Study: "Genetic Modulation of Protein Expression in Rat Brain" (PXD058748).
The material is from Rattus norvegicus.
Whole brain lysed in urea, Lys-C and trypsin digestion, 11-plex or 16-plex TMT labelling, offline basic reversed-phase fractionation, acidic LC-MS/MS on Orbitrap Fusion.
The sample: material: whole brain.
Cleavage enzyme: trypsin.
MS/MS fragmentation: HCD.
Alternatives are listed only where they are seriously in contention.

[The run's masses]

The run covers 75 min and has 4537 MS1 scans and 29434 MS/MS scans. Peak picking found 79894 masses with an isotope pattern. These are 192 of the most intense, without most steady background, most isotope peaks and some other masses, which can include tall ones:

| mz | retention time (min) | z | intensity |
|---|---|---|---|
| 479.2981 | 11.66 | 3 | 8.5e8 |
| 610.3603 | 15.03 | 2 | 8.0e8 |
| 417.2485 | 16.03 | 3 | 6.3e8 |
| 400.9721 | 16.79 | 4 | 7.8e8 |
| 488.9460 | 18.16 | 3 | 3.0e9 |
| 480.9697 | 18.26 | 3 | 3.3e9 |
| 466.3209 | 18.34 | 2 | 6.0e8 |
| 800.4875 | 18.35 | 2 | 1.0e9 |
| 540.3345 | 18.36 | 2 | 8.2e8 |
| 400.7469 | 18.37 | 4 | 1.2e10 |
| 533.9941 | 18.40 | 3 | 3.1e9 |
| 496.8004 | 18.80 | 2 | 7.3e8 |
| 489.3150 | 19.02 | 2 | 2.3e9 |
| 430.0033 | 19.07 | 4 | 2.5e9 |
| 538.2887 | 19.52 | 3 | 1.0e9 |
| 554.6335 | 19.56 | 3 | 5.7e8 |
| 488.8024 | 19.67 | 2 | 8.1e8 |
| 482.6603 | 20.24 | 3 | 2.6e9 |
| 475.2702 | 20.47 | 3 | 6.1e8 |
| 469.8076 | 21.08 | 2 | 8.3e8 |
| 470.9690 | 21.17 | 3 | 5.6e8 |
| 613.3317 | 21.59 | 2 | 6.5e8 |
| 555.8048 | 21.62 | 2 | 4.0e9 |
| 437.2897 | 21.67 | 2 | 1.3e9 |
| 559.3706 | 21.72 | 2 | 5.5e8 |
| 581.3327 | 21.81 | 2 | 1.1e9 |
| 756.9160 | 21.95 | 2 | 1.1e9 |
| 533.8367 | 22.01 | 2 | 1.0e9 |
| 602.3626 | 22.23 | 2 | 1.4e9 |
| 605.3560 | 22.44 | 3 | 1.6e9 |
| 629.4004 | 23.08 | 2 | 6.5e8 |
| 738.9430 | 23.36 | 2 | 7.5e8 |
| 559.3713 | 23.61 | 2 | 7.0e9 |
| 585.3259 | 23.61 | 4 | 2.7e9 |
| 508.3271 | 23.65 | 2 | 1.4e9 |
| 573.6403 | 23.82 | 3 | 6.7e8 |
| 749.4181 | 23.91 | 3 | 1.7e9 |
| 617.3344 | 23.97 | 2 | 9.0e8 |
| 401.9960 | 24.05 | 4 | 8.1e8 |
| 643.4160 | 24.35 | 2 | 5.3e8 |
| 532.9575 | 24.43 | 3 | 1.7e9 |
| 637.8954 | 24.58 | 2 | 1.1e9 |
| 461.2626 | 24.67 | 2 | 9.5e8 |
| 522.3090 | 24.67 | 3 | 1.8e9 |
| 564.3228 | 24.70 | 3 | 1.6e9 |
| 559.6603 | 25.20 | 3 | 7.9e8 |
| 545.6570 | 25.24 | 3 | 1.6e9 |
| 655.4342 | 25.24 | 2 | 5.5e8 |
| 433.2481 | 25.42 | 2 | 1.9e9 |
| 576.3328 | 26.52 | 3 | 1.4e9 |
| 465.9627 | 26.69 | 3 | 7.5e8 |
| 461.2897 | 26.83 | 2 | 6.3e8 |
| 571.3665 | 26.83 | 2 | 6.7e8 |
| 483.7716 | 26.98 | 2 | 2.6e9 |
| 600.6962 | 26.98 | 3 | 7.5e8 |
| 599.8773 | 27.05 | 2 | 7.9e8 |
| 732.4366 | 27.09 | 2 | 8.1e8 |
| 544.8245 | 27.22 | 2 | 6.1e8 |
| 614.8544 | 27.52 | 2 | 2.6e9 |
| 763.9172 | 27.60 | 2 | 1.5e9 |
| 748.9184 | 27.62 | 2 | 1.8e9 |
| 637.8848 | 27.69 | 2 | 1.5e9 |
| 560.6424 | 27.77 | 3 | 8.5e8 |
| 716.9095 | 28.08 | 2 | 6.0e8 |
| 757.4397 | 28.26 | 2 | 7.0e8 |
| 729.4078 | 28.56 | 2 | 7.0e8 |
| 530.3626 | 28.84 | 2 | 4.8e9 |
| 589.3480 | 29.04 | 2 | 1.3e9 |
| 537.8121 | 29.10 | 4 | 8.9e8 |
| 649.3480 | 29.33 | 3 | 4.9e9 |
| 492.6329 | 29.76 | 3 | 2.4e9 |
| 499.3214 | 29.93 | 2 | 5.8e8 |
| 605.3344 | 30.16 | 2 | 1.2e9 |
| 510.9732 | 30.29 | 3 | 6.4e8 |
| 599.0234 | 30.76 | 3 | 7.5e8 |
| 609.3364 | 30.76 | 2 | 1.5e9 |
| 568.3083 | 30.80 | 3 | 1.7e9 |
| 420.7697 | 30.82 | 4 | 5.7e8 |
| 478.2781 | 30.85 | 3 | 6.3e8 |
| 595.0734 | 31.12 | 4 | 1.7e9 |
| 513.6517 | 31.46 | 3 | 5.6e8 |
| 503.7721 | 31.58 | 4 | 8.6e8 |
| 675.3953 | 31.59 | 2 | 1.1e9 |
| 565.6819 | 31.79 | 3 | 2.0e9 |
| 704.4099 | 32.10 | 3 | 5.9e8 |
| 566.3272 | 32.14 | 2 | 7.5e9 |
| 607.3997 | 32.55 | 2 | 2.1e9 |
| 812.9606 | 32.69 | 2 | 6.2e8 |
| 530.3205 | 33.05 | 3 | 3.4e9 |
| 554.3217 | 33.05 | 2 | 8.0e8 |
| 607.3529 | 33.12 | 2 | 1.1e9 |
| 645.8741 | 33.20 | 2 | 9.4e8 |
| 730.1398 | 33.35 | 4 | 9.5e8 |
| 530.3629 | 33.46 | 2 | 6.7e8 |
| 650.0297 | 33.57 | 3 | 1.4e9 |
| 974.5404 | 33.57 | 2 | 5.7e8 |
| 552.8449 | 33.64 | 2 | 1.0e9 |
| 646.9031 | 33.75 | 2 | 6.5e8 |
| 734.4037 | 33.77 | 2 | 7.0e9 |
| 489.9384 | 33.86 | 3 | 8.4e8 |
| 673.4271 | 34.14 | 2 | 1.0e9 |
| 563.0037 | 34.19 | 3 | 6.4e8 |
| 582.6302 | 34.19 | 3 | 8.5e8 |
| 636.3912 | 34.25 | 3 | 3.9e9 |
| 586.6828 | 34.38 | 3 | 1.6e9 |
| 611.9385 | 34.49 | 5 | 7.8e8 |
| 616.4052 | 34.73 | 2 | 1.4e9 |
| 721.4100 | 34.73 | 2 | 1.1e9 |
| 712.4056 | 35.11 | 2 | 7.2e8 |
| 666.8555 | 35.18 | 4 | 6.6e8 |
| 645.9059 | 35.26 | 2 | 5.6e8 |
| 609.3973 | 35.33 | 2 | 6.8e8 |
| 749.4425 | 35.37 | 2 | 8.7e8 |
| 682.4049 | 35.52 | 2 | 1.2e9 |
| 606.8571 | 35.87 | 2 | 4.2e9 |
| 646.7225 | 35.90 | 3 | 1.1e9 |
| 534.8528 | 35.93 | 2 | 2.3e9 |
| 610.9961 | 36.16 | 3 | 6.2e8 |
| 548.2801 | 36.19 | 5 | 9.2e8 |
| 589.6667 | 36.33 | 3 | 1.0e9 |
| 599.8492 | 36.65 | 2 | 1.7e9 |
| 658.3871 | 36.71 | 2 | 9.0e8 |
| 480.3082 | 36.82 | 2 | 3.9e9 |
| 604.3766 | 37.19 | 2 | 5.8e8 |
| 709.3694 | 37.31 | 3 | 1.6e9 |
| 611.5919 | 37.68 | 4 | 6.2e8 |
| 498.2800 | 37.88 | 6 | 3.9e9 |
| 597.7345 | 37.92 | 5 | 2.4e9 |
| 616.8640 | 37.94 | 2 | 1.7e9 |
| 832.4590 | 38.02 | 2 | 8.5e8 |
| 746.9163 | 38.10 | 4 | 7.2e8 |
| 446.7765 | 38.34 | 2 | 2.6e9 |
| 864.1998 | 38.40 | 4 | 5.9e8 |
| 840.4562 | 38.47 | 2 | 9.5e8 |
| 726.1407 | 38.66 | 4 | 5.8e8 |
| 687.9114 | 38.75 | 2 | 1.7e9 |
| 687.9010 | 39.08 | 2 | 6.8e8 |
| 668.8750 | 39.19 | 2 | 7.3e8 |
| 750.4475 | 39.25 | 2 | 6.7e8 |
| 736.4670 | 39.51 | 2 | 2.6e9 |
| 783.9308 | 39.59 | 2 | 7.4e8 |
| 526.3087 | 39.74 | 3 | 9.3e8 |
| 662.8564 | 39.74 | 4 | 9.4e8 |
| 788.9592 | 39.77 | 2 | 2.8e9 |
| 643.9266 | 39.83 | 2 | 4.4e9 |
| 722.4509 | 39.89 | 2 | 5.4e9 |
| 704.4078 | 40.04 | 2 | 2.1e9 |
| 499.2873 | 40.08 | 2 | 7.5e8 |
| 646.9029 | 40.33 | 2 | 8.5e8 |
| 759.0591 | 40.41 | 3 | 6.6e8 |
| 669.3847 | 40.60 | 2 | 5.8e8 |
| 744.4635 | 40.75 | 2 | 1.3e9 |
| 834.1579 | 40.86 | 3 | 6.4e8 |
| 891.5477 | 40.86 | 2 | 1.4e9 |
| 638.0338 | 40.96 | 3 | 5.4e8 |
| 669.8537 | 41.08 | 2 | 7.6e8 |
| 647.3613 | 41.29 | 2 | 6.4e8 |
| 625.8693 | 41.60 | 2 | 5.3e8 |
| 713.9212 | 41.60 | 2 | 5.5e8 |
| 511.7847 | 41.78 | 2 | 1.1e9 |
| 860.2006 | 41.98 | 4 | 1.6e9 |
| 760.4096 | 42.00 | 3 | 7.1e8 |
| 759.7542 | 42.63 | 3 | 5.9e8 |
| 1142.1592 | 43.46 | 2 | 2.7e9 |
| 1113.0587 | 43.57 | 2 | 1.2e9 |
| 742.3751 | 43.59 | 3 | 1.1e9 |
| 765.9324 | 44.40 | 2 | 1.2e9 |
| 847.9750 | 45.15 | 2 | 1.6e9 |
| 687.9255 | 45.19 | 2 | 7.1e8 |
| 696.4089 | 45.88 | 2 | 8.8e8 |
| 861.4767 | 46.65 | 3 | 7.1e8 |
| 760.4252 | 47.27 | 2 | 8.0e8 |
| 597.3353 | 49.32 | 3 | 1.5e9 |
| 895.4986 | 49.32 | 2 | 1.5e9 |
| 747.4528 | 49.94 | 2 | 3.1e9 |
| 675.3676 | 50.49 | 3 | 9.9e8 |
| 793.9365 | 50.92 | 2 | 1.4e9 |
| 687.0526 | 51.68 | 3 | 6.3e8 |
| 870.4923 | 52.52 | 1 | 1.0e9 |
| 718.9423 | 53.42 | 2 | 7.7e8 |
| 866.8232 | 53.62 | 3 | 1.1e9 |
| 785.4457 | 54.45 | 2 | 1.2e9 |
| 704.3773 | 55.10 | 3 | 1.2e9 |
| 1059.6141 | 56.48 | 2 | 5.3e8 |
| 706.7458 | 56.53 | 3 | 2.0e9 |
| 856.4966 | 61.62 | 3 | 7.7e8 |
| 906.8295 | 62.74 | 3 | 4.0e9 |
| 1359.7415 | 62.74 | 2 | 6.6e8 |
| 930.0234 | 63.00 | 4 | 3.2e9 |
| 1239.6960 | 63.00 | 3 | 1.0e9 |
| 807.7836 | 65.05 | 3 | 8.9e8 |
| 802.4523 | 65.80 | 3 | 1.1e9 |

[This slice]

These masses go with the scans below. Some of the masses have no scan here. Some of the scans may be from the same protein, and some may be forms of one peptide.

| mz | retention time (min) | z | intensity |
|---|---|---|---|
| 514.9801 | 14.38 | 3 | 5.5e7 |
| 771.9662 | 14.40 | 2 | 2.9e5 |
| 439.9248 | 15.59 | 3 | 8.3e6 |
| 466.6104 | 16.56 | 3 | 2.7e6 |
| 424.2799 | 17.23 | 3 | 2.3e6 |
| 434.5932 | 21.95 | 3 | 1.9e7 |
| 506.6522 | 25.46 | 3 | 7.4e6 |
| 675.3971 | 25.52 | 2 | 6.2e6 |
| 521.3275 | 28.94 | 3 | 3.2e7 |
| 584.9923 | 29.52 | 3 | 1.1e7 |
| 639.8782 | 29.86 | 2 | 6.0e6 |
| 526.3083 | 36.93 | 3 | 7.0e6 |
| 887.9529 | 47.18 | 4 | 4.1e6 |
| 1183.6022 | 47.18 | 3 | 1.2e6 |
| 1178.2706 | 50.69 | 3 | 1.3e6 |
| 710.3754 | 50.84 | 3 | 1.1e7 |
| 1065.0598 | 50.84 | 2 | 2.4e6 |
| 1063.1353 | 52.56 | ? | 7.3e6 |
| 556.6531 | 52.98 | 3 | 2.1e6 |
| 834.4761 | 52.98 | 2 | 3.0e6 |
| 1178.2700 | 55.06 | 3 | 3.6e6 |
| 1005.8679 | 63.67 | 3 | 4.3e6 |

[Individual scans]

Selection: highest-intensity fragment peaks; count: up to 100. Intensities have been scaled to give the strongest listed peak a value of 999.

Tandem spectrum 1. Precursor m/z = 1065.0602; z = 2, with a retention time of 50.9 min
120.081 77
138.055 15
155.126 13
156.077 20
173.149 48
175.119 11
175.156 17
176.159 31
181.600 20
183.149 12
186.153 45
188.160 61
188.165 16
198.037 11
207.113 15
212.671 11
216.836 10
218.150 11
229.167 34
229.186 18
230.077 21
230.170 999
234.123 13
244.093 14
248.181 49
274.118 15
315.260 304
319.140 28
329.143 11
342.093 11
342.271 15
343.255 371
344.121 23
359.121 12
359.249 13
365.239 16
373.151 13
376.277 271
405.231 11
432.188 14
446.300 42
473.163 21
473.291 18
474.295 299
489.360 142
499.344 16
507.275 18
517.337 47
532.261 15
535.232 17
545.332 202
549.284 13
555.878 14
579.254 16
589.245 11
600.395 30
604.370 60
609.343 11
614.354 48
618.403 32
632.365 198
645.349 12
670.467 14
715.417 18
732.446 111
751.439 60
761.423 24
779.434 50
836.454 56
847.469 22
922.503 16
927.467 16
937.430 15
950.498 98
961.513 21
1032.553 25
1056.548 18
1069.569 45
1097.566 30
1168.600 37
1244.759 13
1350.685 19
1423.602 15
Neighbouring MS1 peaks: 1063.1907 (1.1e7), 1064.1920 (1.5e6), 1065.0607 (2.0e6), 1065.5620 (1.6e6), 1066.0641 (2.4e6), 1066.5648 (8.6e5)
Fragment annotation: 120.081 immonium F; 230.077 internal-ND; 230.170 intact tag; 244.093 internal-NE; 315.260 a1; 319.140 internal-FGN; 343.255 b1; 344.121 internal-NDN; 359.121 internal-DNE; 359.249 y1-17; 376.277 y1; 446.300 a2; 473.163 internal-NDNE; 474.295 b2; 489.360 y2; 517.337 a3; 545.332 b3; 600.395 y3-18; 604.370 a4; 614.354 b4-18; 618.403 y3; 632.365 b4; 715.417 y4-17; 732.446 y4; 751.439 a5; 761.423 b5-18; 779.434 b5; 836.454 b6; 847.469 y5; 922.503 a7; 950.498 b7; 961.513 y6; 1032.553 y7; 1056.548 parent-17(2+); 1069.569 a8; 1097.566 b8; 1168.600 b9; 1350.685 y10
Assignment: [TMT6plex]-IMASFGNFANDNEIK[TMT6plex] (0.99)
From: Huntingtin (Htt, P51111)

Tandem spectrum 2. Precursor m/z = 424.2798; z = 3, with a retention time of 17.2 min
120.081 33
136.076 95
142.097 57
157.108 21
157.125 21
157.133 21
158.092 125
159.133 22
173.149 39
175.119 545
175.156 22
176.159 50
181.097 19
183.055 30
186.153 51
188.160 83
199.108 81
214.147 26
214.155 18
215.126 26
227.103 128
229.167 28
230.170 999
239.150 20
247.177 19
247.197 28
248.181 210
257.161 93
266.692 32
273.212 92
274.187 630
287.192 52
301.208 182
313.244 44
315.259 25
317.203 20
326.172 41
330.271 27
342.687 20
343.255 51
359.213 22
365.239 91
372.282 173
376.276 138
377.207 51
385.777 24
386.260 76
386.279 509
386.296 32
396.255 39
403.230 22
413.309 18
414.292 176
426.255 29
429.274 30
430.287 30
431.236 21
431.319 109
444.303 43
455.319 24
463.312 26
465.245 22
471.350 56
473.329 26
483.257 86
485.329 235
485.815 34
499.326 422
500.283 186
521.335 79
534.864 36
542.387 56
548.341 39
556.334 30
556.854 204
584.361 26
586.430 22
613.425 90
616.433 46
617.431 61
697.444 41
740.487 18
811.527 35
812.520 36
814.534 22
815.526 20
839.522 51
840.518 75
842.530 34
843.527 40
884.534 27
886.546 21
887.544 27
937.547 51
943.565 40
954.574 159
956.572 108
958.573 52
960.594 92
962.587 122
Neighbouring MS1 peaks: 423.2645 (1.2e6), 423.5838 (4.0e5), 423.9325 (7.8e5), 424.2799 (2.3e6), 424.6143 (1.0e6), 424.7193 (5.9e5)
Fragment annotation: 157.108 y1-18; 158.092 y1-17; 175.119 y1; 230.170 intact tag; 257.161 y2-17; 273.212 a1; 274.187 y2; 301.208 b1; 326.172 internal-PEV; 386.279 b3(2+); 386.296 a2; 403.230 y3; 414.292 b2; 429.274 y5(2+); 483.257 y4-17; 485.815 y6(2+); 499.326 b5(2+); 500.283 y4; 584.361 internal-K[TMT6plex]PE; 697.444 internal-LK[TMT6plex]PE; 840.518 y5-17
Assignment: [TMT6plex]-ALK[TMT6plex]PEVR (0.95)
From: E3 SUMO-protein ligase PIAS4 (Pias4, A0A8I6A8J3)

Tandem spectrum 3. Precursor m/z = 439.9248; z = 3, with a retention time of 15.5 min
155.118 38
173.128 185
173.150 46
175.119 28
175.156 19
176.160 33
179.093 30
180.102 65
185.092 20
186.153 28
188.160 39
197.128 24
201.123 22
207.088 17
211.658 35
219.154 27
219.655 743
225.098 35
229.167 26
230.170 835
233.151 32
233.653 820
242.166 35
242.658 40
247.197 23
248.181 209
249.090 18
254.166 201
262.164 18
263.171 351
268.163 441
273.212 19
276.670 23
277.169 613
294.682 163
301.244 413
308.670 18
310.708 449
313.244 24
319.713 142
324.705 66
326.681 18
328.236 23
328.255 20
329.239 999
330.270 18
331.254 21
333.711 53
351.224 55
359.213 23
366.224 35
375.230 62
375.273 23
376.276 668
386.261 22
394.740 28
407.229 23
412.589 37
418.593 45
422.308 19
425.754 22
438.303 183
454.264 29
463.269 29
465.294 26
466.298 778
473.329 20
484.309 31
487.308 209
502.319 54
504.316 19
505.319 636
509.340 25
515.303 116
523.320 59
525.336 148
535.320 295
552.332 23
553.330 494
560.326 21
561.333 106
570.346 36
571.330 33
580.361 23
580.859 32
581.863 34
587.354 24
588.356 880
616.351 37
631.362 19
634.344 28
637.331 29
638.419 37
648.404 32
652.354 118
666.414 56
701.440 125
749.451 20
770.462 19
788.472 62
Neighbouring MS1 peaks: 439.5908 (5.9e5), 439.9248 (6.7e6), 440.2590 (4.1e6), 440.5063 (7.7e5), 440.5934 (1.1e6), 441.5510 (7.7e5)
Fragment annotation: 173.128 internal-SL-28; 201.123 internal-SL; 207.088 internal-HS-18; 225.098 internal-HS; 230.170 intact tag; 233.653 b2(2+); 268.163 b3-18(2+); 277.169 b3(2+); 294.682 y3-64(2+); 301.244 a1; 324.705 b4-18(2+); 326.681 y3(2+); 329.239 b1; 333.711 b4(2+); 376.276 y1; 407.229 b5(2+); 418.593 parent-64(3+); 438.303 a2; 466.298 b2; 487.308 y2-18; 505.319 y2; 525.336 a3; 535.320 b3-18; 553.330 b3; 588.356 y3-64; 634.344 y3-18; 638.419 a4; 648.404 b4-18; 652.354 y3; 666.414 b4; 701.440 y4-64; 749.451 b5-64; 788.472 y5-64
Assignment: [TMT6plex]-VHSLM[Oxidation]EK[TMT6plex] (0.99)
From: Regulator of G-protein signaling 8 (Rgs8, P49804)

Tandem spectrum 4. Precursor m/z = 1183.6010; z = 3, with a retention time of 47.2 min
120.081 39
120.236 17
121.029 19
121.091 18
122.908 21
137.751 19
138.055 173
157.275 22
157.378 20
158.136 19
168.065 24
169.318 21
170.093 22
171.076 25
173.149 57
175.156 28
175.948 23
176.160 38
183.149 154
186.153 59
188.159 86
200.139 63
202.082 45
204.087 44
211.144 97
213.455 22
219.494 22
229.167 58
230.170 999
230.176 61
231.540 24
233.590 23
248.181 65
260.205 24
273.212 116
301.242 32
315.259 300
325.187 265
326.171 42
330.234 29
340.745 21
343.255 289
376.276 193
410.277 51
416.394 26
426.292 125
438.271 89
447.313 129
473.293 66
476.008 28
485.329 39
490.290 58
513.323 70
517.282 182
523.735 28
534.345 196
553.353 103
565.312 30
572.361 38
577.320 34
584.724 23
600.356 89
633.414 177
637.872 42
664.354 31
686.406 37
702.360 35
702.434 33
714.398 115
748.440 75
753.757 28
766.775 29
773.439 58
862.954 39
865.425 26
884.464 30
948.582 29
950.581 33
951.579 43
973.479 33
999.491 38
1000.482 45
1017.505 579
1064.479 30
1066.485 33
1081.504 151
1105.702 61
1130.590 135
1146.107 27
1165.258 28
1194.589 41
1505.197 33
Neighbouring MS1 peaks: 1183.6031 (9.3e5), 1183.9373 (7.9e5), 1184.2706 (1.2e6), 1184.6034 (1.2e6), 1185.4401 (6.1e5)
Fragment annotation: 120.081 immonium F; 230.170 intact tag; 315.259 a1; 325.187 internal-PLN; 326.171 internal-DLP; 343.255 b1; 376.276 y1; 426.292 b2-64; 438.271 internal-LPLN; 447.313 y2; 490.290 b2; 513.323 b3-64; 534.345 y3; 553.353 y6(2+); 572.361 internal-K[TMT6plex]DV; 577.320 b3; 600.356 b4-64; 633.414 y4; 664.354 b4; 702.360 internal-NDK[TMT6plex]D; 714.398 b5-64; 748.440 y5; 865.425 b6; 1017.505 b8-64; 1064.479 b8-17; 1081.504 b8; 1105.702 y6; 1130.590 b9-64; 1194.589 b9
Assignment: [TMT6plex]-LM[Oxidation]SSNSTDLPLNIEC[Carbamidomethyl]FM[Oxidation]NDK[TMT6plex]DVSAK[TMT6plex] (0.99)
From: Heat shock protein 105 kDa (Hsph1, Q66HA8)

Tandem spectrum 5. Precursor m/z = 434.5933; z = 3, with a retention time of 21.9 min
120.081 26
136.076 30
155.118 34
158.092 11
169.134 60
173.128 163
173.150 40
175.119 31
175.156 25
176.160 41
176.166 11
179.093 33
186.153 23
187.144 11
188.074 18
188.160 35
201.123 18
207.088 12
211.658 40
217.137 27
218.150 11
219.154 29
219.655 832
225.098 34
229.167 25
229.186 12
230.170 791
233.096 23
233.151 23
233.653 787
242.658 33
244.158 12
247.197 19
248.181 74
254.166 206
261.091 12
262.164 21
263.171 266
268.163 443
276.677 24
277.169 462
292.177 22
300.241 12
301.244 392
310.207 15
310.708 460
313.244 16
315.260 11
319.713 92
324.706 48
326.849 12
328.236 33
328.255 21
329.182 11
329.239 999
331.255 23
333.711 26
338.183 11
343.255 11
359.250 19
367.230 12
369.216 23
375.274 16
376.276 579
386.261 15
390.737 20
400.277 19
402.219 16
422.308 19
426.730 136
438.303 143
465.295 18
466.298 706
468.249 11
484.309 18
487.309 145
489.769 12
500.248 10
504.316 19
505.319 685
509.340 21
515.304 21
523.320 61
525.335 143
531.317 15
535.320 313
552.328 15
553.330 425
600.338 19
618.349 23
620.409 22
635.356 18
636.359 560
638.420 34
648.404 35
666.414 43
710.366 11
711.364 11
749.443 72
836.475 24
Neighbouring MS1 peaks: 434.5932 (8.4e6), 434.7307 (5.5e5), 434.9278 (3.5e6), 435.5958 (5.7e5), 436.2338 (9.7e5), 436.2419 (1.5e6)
Compared with scan 3, this peptide measures about 15.99 Da lighter. Recurring here: that scan's b2, b2(2+), b3, b3(2+), b4, b4(2+), y1 and y2. Shifted by that mass: that scan's y3 to 636.359.
Fragment annotation: 173.128 internal-SL-28; 201.123 internal-SL; 207.088 internal-HS-18; 225.098 internal-HS; 230.170 intact tag; 233.096 internal-ME-28; 233.653 b2(2+); 244.158 y2-18(2+); 261.091 internal-ME; 268.163 b3-18(2+); 277.169 b3(2+); 301.244 a1; 324.706 b4-18(2+); 329.239 b1; 333.711 b4(2+); 338.183 internal-HSL; 359.250 y1-17; 376.276 y1; 438.303 a2; 466.298 b2; 487.309 y2-18; 505.319 y2; 525.335 a3; 535.320 b3-18; 553.330 b3; 618.349 y3-18; 636.359 y3; 638.420 a4; 648.404 b4-18; 666.414 b4; 749.443 y4; 836.475 y5
Assignment: [TMT6plex]-VHSLMEK[TMT6plex] (0.99)
From: Regulator of G-protein signaling 8 (Rgs8, P49804)

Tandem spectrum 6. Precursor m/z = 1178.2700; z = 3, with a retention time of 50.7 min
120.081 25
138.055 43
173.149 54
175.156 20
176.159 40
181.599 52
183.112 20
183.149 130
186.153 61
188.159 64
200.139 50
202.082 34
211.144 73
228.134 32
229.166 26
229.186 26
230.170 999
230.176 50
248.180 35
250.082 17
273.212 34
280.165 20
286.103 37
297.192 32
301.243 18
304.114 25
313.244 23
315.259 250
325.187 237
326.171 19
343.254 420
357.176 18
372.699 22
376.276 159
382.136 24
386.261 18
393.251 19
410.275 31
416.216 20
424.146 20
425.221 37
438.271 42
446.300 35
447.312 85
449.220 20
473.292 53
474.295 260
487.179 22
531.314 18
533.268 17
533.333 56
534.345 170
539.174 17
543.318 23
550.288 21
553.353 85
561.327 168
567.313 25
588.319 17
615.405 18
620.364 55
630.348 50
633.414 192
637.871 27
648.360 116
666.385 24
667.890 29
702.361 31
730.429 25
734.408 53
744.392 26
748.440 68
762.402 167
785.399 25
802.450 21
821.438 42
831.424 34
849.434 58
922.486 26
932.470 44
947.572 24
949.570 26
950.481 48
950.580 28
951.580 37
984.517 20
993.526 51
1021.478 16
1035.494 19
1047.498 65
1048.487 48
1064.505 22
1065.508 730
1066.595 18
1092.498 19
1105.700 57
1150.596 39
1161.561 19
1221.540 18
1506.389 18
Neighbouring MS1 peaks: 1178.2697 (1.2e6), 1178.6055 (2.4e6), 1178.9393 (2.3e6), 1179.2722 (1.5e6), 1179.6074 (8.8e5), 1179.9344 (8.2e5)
Against scan 4, the neutral mass is about 15.99 Da lighter. The peaks in common include that scan's b1, y1, y2, y3, y4, y5, y6 and y6(2+). Shifted by that mass: scan 4's b2 to 474.295, b3 to 561.327, b4 to 648.360, b6 to 849.434, b8 to 1065.508.
Fragment annotation: 120.081 immonium F; 183.149 internal-LP-28; 200.139 internal-LN-28; 202.082 internal-SN; 211.144 internal-LP; 228.134 internal-LN; 230.170 intact tag; 286.103 internal-STD-18; 304.114 internal-STD; 315.259 a1; 325.187 internal-PLN; 326.171 internal-DLP; 343.254 b1; 357.176 internal-NIE; 376.276 y1; 438.271 internal-LPLN; 446.300 a2; 447.312 y2; 473.292 internal-DK[TMT6plex]; 474.295 b2; 533.333 a3; 534.345 y3; 543.318 b3-18; 553.353 y6(2+); 561.327 b3; 567.313 internal-PLNIE; 588.319 internal-DK[TMT6plex]D; 615.405 y4-18; 620.364 a4; 630.348 b4-18; 633.414 y4; 648.360 b4; 667.890 y8(2+); 702.361 internal-NDK[TMT6plex]D; 730.429 y5-18; 734.408 a5; 744.392 b5-18; 748.440 y5; 762.402 b5; 821.438 a6; 831.424 b6-18; 849.434 b6; 922.486 a7; 932.470 b7-18; 950.481 b7; 1047.498 b8-18; 1048.487 b8-17; 1065.508 b8; 1105.700 y6; 1161.561 b9-17
Assignment: [TMT6plex]-LMSSNSTDLPLNIEC[Carbamidomethyl]FM[Oxidation]NDK[TMT6plex]DVSAK[TMT6plex] (0.99)
From: Heat shock protein 105 kDa (Hsph1, Q66HA8)

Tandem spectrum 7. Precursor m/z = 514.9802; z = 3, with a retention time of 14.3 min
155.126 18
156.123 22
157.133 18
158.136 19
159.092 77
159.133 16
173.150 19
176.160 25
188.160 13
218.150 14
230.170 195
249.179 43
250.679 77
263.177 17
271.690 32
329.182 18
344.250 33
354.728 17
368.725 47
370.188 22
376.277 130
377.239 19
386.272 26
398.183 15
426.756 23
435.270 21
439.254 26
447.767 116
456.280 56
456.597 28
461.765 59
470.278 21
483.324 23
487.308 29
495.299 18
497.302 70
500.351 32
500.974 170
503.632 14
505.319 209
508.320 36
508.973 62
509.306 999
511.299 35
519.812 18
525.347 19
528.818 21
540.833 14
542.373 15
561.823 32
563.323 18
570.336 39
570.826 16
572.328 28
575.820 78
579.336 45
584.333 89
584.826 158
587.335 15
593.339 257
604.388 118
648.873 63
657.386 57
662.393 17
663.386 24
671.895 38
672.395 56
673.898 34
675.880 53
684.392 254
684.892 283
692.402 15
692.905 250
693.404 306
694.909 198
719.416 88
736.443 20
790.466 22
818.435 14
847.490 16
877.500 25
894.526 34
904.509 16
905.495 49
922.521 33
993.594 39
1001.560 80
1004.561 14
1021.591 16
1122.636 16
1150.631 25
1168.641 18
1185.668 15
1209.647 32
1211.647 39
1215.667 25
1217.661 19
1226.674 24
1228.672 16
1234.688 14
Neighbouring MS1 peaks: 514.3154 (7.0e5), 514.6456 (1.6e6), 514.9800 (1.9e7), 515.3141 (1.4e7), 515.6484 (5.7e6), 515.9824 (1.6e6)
Fragment annotation: 159.092 immonium W; 230.170 intact tag; 263.177 b2-17(2+); 271.690 b2(2+); 368.725 b5-17(2+); 376.277 y1; 377.239 b5(2+); 386.272 b1; 398.183 internal-PGGW; 461.765 b6-17(2+); 470.278 b6(2+); 487.308 y2-18; 505.319 y2; 508.973 parent-18(3+); 509.306 parent-17(3+); 511.299 b7-17(2+); 519.812 b7(2+); 525.347 b2-17; 542.373 b2; 570.336 y8-18(2+); 570.826 y8-17(2+); 575.820 b8-17(2+); 579.336 y8(2+); 584.333 b8(2+); 604.388 y3; 736.443 b5-17; 790.466 y4; 847.490 y5; 904.509 y6; 922.521 b6-17; 1001.560 y7; 1021.591 b7-17; 1150.631 b8-17
Assignment: [TMT6plex]-RRPGGWVEK[TMT6plex] (0.99)
From: Sodium/potassium-transporting ATPase subunit alpha-1 (Atp1a1, P06685)

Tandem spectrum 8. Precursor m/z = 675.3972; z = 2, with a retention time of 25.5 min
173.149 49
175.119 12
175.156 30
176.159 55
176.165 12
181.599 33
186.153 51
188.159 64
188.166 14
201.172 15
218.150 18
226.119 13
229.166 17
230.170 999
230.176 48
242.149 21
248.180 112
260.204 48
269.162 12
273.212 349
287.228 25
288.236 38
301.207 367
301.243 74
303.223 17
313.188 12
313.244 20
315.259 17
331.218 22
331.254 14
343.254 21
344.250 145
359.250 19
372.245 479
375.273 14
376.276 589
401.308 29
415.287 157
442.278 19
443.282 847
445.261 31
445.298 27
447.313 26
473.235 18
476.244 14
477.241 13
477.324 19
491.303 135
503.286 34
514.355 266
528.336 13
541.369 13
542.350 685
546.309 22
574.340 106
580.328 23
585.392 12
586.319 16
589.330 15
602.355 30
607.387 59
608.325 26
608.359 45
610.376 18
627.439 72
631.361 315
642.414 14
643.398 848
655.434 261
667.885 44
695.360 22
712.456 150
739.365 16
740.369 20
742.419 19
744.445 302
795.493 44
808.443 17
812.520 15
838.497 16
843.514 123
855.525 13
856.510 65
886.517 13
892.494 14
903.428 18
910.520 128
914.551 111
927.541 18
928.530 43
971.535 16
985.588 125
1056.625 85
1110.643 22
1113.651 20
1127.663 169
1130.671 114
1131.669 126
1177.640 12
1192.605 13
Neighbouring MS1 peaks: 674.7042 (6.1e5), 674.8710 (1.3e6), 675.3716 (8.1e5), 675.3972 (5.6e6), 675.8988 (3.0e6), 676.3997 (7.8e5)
Fragment annotation: 230.170 intact tag; 242.149 internal-AAV; 273.212 a1; 301.207 b1; 344.250 a2; 359.250 y1-17; 372.245 b2; 376.276 y1; 415.287 a3; 443.282 b3; 491.303 y2; 514.355 a4; 542.350 b4; 574.340 y3-64; 627.439 a5; 631.361 y4-64; 643.398 parent-64(2+); 655.434 b5; 695.360 y4; 712.456 b6; 744.445 y5-64; 795.493 b7-64; 808.443 y5; 843.514 y6-64; 910.520 b8-64; 914.551 y7-64; 985.588 y8-64
Assignment: [TMT6plex]-AAAVLGM[Oxidation]DK[TMT6plex] (0.99)
From: Huntingtin (Htt, P51111)

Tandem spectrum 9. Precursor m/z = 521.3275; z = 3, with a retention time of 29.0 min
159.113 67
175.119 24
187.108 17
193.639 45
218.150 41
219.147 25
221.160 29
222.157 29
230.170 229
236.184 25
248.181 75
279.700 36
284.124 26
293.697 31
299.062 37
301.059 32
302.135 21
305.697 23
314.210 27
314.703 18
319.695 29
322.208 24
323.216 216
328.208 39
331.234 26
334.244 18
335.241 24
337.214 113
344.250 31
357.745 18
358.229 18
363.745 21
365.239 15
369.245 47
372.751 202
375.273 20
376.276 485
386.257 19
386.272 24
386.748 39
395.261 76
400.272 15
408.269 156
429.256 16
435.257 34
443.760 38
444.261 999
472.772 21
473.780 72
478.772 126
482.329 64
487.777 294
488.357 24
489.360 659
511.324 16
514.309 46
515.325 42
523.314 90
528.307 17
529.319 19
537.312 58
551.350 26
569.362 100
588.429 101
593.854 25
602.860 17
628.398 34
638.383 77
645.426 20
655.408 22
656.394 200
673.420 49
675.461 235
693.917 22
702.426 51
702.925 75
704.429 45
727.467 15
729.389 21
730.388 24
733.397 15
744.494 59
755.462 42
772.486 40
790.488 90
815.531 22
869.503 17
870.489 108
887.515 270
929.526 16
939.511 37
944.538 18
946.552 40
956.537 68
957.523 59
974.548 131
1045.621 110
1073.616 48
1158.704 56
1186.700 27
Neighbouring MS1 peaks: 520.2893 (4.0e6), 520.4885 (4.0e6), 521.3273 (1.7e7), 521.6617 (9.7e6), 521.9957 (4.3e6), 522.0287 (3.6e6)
Fragment annotation: 159.113 internal-SV-28; 187.108 internal-SV; 193.639 b1(2+); 230.170 intact tag; 284.124 internal-SVD-18; 293.697 b3(2+); 302.135 internal-SVD; 328.208 b4-18(2+); 337.214 b4(2+); 376.276 y1; 386.272 b1; 386.748 b5(2+); 435.257 b6-18(2+); 444.261 b6(2+); 478.772 b7-18(2+); 482.329 b2-17; 487.777 b7(2+); 489.360 y2; 515.325 parent-18(3+); 528.307 b8-18(2+); 537.312 b8(2+); 569.362 b3-17; 588.429 y3; 593.854 b9(2+); 645.426 a4; 655.408 b4-18; 656.394 b4-17; 673.420 b4; 675.461 y4; 744.494 a5; 755.462 b5-17; 772.486 b5; 790.488 y5; 869.503 b6-18; 870.489 b6-17; 887.515 b6; 946.552 a7; 956.537 b7-18; 957.523 b7-17; 974.548 b7; 1045.621 a8; 1073.616 b8; 1158.704 y9-18; 1186.700 b9
Assignment: [TMT6plex]-RLSSVDSVLK[TMT6plex] (0.99)
From: Nck-associated protein 1 (Nckap1, P55161)

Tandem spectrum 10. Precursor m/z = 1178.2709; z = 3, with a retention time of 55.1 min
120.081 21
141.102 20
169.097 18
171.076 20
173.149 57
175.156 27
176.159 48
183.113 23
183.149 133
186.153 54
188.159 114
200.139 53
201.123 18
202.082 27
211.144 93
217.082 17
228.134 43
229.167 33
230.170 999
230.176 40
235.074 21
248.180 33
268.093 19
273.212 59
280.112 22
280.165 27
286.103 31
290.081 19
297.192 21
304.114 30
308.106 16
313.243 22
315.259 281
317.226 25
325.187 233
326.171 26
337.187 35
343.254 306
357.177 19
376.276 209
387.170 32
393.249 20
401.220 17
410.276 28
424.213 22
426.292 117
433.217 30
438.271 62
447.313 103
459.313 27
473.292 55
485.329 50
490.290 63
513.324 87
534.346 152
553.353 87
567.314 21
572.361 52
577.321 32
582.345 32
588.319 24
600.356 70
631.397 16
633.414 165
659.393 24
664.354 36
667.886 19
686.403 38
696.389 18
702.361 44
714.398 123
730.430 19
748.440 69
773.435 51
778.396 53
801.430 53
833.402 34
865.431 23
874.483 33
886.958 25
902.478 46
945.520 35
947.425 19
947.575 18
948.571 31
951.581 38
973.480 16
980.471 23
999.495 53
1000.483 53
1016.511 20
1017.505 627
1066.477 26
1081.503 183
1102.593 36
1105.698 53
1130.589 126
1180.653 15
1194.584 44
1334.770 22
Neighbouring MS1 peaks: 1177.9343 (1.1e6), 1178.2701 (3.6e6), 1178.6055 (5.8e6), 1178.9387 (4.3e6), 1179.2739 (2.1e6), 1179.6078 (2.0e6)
Same precursor as scan 6, but 4 min later. A modification may sit on another residue here, which would move the fragments between the two sites. Shared peaks include scan 6's y1, y2, y3, y4, y5, y6, y6(2+) and y8(2+).
Fragment annotation: 120.081 immonium F; 230.170 intact tag; 286.103 internal-STD-18; 304.114 internal-STD; 315.259 a1; 325.187 internal-PLN; 326.171 internal-DLP; 343.254 b1; 357.177 internal-NIE; 376.276 y1; 426.292 b2-64; 438.271 internal-LPLN; 447.313 y2; 490.290 b2; 513.324 b3-64; 534.346 y3; 553.353 y6(2+); 567.314 internal-PLNIE; 572.361 internal-K[TMT6plex]DV; 577.321 b3; 588.319 internal-DK[TMT6plex]D; 600.356 b4-64; 633.414 y4; 659.393 internal-K[TMT6plex]DVS; 664.354 b4; 667.886 y8(2+); 702.361 internal-NDK[TMT6plex]D; 714.398 b5-64; 730.430 y5-18; 748.440 y5; 778.396 b5; 801.430 b6-64; 865.431 b6; 886.958 y11(2+); 902.478 b7-64; 1017.505 b8-64; 1081.503 b8; 1105.698 y6; 1130.589 b9-64; 1194.584 b9; 1334.770 y8
Assignment: [TMT6plex]-LM[Oxidation]SSNSTDLPLNIEC[Carbamidomethyl]FMNDK[TMT6plex]DVSAK[TMT6plex] (0.99)
From: Heat shock protein 105 kDa (Hsph1, Q66HA8)

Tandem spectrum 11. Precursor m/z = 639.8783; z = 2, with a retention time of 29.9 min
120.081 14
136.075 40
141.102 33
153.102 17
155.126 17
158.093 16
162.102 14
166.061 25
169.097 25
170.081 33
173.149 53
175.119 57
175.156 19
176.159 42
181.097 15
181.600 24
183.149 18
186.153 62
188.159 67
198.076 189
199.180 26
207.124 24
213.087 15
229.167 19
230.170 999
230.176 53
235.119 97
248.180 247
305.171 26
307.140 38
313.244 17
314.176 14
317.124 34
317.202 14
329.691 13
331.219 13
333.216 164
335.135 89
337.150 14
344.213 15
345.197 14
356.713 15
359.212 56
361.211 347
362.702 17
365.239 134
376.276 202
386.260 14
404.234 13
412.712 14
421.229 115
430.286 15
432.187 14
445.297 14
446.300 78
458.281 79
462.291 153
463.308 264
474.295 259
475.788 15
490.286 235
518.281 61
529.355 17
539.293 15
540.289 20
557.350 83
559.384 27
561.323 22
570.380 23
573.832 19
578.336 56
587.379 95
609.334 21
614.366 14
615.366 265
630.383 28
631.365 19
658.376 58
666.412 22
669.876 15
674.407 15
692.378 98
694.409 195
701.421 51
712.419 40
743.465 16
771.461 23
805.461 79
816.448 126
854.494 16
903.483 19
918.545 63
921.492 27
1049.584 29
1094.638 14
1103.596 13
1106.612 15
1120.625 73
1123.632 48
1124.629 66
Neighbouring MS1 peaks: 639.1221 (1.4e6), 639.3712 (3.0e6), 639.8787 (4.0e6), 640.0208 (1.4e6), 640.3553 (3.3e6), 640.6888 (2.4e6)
Fragment annotation: 230.170 intact tag; 333.216 a1; 361.211 b1; 376.276 y1; 445.297 y2-18; 446.300 a2; 463.308 y2; 474.295 b2; 559.384 a3; 578.336 y3; 587.379 b3; 631.365 parent-17(2+); 692.378 y4; 701.421 b4; 805.461 y5; 816.448 b5; 903.483 b6; 918.545 y6
Assignment: [TMT6plex]-MLLNDSK[TMT6plex] (0.85)
From: Dedicator of cyto-kinesis 3 (Dock3, F1M4N6)

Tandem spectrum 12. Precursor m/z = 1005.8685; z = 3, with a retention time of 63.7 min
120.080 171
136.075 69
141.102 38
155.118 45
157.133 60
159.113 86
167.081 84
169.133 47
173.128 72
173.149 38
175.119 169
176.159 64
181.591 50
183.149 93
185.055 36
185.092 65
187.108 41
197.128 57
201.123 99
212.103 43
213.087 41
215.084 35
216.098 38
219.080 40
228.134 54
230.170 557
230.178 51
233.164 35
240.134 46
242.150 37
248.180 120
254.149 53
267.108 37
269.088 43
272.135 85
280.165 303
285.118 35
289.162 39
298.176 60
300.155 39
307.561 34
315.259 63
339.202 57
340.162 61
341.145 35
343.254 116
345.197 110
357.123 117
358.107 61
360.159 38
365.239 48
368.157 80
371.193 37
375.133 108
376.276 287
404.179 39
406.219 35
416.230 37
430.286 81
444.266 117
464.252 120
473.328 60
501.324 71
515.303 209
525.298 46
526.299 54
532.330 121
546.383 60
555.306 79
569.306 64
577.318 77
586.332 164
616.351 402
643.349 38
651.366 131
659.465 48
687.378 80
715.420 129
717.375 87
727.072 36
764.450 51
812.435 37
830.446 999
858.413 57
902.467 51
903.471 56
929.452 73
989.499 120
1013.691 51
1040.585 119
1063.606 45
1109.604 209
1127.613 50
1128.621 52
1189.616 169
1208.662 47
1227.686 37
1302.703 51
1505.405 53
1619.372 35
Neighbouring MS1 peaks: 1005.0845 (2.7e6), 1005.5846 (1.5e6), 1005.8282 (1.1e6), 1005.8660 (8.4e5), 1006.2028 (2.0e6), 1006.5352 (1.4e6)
Fragment annotation: 175.119 y1; 230.170 intact tag; 272.135 y2-17; 280.165 internal-PLS-18; 289.162 y2; 298.176 internal-PLS; 315.259 a1; 343.254 b1; 360.159 internal-MDL; 375.133 internal-QMD; 404.179 internal-SSQT; 430.286 b2; 473.328 a3; 501.324 b3; 569.306 y5-17; 586.332 y5; 616.351 b4; 687.378 y6; 715.420 b5; 812.435 b6-18; 830.446 b6; 902.467 y8; 903.471 y8 isotope; 989.499 y9; 1040.585 b8; 1109.604 b9-18; 1127.613 b9; 1128.621 b9 isotope; 1189.616 y11; 1302.703 y12
Assignment: [TMT6plex]-LSADVDPLSVQMDLLSLSSQTPSLNR (0.99)
From: Prickle planar cell polarity protein 2 (Prickle2, A0ABK0LLG8)

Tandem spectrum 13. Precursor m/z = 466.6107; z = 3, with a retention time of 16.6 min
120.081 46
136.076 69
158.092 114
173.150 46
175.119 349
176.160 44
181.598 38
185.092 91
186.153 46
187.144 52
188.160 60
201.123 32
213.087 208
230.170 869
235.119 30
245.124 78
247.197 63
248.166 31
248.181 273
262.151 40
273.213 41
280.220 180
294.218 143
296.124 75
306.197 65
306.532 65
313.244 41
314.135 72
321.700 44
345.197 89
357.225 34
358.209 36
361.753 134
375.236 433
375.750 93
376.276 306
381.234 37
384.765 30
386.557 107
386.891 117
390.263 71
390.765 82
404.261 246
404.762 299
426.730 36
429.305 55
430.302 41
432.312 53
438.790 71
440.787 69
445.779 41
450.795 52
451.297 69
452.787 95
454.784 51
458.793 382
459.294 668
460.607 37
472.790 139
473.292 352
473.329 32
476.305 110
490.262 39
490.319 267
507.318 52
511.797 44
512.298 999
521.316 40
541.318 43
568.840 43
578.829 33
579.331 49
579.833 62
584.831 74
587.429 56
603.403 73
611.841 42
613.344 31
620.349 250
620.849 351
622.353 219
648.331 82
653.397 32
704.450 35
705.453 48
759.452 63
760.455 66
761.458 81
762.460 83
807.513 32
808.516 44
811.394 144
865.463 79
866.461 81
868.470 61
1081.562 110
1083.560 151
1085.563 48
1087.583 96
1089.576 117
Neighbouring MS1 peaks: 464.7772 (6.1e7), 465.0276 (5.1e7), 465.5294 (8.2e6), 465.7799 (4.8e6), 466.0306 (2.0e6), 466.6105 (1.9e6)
Fragment annotation: 136.076 immonium Y; 158.092 y1-17; 175.119 y1; 230.170 intact tag; 245.124 y2-17; 262.151 y2; 294.218 b1(2+); 357.225 y3-18; 358.209 y3-17; 375.236 y3; 375.750 b2(2+); 404.261 b3(2+); 445.779 b4-18(2+); 454.784 b4(2+); 460.607 parent-18(3+); 490.262 y4; 512.298 b5(2+); 568.840 b6(2+); 587.429 b1; 648.331 y6; 807.513 b3; 811.394 y7
Assignment: [TMT6plex]-K[TMT6plex]YGTDLSR (0.99)
From: Sodium/potassium-transporting ATPase subunit alpha-1 (Atp1a1, P06685)

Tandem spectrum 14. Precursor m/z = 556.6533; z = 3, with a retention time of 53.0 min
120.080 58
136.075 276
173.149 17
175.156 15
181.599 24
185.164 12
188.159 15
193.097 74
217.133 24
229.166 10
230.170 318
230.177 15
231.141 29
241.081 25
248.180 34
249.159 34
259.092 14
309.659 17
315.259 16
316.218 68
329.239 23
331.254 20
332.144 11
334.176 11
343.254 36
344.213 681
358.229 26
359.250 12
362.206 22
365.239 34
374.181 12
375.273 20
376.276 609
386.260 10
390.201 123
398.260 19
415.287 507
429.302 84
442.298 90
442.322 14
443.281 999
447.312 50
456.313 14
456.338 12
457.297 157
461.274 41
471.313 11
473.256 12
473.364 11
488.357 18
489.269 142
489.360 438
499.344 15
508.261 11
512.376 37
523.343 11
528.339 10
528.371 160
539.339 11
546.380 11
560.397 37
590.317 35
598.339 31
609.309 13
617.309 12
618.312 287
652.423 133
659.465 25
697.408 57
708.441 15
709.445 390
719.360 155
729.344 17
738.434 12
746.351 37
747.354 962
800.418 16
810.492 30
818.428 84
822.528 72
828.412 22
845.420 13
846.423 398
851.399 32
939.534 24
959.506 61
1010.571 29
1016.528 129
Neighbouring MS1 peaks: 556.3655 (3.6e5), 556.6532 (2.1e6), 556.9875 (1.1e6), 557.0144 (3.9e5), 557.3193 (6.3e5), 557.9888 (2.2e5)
Fragment annotation: 136.075 immonium Y; 230.170 intact tag; 241.081 internal-EE-18; 259.092 internal-EE; 334.176 internal-LGY; 359.250 y1-17; 362.206 a1; 376.276 y1; 390.201 b1; 461.274 a2; 489.269 b2; 489.360 y2; 590.317 a3; 618.312 b3; 652.423 y3; 709.445 y4; 719.360 a4; 729.344 b4-18; 747.354 b4; 818.428 a5; 822.528 y5; 828.412 b5-18; 846.423 b5; 959.506 b6; 1016.528 b7
Assignment: [TMT6plex]-C[Carbamidomethyl]VEEVLGYLK[TMT6plex] (0.99)
From: Huntingtin (Htt, P51111)

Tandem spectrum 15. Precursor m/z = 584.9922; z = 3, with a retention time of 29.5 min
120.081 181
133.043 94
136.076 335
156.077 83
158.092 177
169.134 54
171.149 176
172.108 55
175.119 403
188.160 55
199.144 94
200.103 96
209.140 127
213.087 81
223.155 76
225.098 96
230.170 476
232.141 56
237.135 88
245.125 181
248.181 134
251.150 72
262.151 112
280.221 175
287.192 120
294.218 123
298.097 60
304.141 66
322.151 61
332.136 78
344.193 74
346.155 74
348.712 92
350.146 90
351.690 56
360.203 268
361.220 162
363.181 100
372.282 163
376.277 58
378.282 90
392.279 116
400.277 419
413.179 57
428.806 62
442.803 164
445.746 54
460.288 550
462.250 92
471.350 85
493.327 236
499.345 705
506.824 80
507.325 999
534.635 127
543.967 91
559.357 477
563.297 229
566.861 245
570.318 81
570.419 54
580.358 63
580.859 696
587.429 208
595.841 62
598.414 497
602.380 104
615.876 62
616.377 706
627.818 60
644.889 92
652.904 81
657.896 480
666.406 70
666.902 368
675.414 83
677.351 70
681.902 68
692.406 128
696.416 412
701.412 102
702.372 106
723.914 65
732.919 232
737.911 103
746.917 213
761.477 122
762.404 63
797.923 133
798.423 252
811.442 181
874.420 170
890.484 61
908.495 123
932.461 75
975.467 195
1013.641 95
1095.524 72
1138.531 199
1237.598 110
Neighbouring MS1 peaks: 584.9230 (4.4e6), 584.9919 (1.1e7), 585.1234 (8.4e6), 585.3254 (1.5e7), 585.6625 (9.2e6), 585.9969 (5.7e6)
Fragment annotation: 136.076 immonium Y; 158.092 y1-17; 175.119 y1; 230.170 intact tag; 232.141 y2; 287.192 b1; 346.155 y3-17; 351.690 y6-17(2+); 360.203 y6(2+); 363.181 y3; 372.282 a2; 400.277 b2; 462.250 y4; 471.350 a3; 499.345 b3; 563.297 y5; 570.419 a4; 595.841 b9(2+); 598.414 b4; 627.818 y11(2+); 677.351 y12(2+); 702.372 y6-17; 761.477 b5; 874.420 y8-17; 975.467 y9-17; 1138.531 y10-17; 1237.598 y11-17
Assignment: [TMT6plex]-GIVVYTGDRTVMGR (0.99)
From: Sodium/potassium-transporting ATPase subunit alpha-1 (Atp1a1, P06685)

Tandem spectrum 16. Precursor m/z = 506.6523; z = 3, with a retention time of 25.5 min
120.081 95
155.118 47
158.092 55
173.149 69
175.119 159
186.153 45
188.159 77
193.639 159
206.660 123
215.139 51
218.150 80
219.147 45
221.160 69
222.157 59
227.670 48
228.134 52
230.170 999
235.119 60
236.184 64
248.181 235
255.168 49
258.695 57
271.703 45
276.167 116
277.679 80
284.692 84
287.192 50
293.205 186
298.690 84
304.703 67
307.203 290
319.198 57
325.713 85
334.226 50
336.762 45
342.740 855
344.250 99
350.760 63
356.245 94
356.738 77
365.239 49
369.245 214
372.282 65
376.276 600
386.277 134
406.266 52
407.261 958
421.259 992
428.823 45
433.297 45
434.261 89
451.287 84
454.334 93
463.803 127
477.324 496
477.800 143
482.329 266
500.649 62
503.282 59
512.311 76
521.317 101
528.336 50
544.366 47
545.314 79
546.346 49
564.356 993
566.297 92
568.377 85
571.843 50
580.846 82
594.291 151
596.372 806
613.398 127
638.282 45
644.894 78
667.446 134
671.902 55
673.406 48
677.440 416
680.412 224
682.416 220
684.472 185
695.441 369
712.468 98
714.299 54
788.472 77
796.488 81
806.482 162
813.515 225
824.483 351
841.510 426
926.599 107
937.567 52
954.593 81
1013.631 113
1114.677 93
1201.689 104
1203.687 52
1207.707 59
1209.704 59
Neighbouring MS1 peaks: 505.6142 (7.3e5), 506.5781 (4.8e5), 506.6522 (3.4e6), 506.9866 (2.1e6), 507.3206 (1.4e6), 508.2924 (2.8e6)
Fragment annotation: 193.639 b1(2+); 228.134 internal-IN; 230.170 intact tag; 298.690 b3-17(2+); 307.203 b3(2+); 356.738 b4(2+); 376.276 y1; 421.259 b5(2+); 477.324 y2; 477.800 b6(2+); 482.329 b2-17; 500.649 parent-18(3+); 512.311 b7-18(2+); 521.317 b7(2+); 546.346 y3-18; 564.356 y3; 571.843 b8(2+); 596.372 b3-17; 613.398 b3; 677.440 y4; 684.472 a4; 695.441 b4-17; 712.468 b4; 788.472 y5-18; 806.482 y5; 813.515 a5; 824.483 b5-17; 841.510 b5; 926.599 a6; 937.567 b6-17; 954.593 b6; 1114.677 y8-18
Assignment: [TMT6plex]-RINVELSTK[TMT6plex] (0.99)
From: RNA-binding protein 14 (Rbm14, M0R9Q1)

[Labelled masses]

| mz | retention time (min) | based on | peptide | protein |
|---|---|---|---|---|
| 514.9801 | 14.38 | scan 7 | [TMT6plex]-RRPGGWVEK[TMT6plex] | Atp1a1 |
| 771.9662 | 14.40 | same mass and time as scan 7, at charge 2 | [TMT6plex]-RRPGGWVEK[TMT6plex] | Atp1a1 |
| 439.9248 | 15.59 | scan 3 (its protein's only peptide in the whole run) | [TMT6plex]-VHSLM[Oxidation]EK[TMT6plex] | Rgs8 (rests on one peptide) |
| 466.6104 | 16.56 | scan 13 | [TMT6plex]-K[TMT6plex]YGTDLSR | Atp1a1 |
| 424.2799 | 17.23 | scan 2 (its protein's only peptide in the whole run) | [TMT6plex]-ALK[TMT6plex]PEVR | Pias4 (rests on one peptide) |
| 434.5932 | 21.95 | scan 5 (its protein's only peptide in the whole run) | [TMT6plex]-VHSLMEK[TMT6plex] | Rgs8 (rests on one peptide) |
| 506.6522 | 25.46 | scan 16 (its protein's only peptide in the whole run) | [TMT6plex]-RINVELSTK[TMT6plex] | Rbm14 (rests on one peptide) |
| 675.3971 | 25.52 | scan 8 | [TMT6plex]-AAAVLGM[Oxidation]DK[TMT6plex] | Htt |
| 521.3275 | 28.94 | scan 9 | [TMT6plex]-RLSSVDSVLK[TMT6plex] | Nckap1 |
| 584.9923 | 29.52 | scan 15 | [TMT6plex]-GIVVYTGDRTVMGR | Atp1a1 |
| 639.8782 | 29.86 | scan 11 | [TMT6plex]-MLLNDSK[TMT6plex] | Dock3 |
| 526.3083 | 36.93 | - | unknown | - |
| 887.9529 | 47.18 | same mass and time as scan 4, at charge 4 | [TMT6plex]-LM[Oxidation]SSNSTDLPLNIEC[Carbamidomethyl]FM[Oxidation]NDK[TMT6plex]DVSAK[TMT6plex] | Hsph1 |
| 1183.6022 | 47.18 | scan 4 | [TMT6plex]-LM[Oxidation]SSNSTDLPLNIEC[Carbamidomethyl]FM[Oxidation]NDK[TMT6plex]DVSAK[TMT6plex] | Hsph1 |
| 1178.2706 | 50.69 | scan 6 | [TMT6plex]-LMSSNSTDLPLNIEC[Carbamidomethyl]FM[Oxidation]NDK[TMT6plex]DVSAK[TMT6plex] | Hsph1 |
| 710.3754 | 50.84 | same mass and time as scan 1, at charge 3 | [TMT6plex]-IMASFGNFANDNEIK[TMT6plex] | Htt |
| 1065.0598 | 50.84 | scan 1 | [TMT6plex]-IMASFGNFANDNEIK[TMT6plex] | Htt |
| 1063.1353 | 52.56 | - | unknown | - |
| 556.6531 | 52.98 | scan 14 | [TMT6plex]-C[Carbamidomethyl]VEEVLGYLK[TMT6plex] | Htt |
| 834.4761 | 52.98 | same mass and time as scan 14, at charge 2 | [TMT6plex]-C[Carbamidomethyl]VEEVLGYLK[TMT6plex] | Htt |
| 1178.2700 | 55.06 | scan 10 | [TMT6plex]-LM[Oxidation]SSNSTDLPLNIEC[Carbamidomethyl]FMNDK[TMT6plex]DVSAK[TMT6plex] | Hsph1 |
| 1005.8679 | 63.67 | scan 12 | [TMT6plex]-LSADVDPLSVQMDLLSLSSQTPSLNR | Prickle2 |

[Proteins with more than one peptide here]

- Scans 1, 8 and 14: 3 peptides of Huntingtin (Htt, P51111). These scans cover residues 205-219, 1260-1269 and 2717-2725 of its 3110 residues.
- Scans 7, 13 and 15: 3 peptides of Sodium/potassium-transporting ATPase subunit alpha-1 (Atp1a1, P06685). These scans cover residues 54-61, 256-269 and 1011-1019 of its 1023 residues.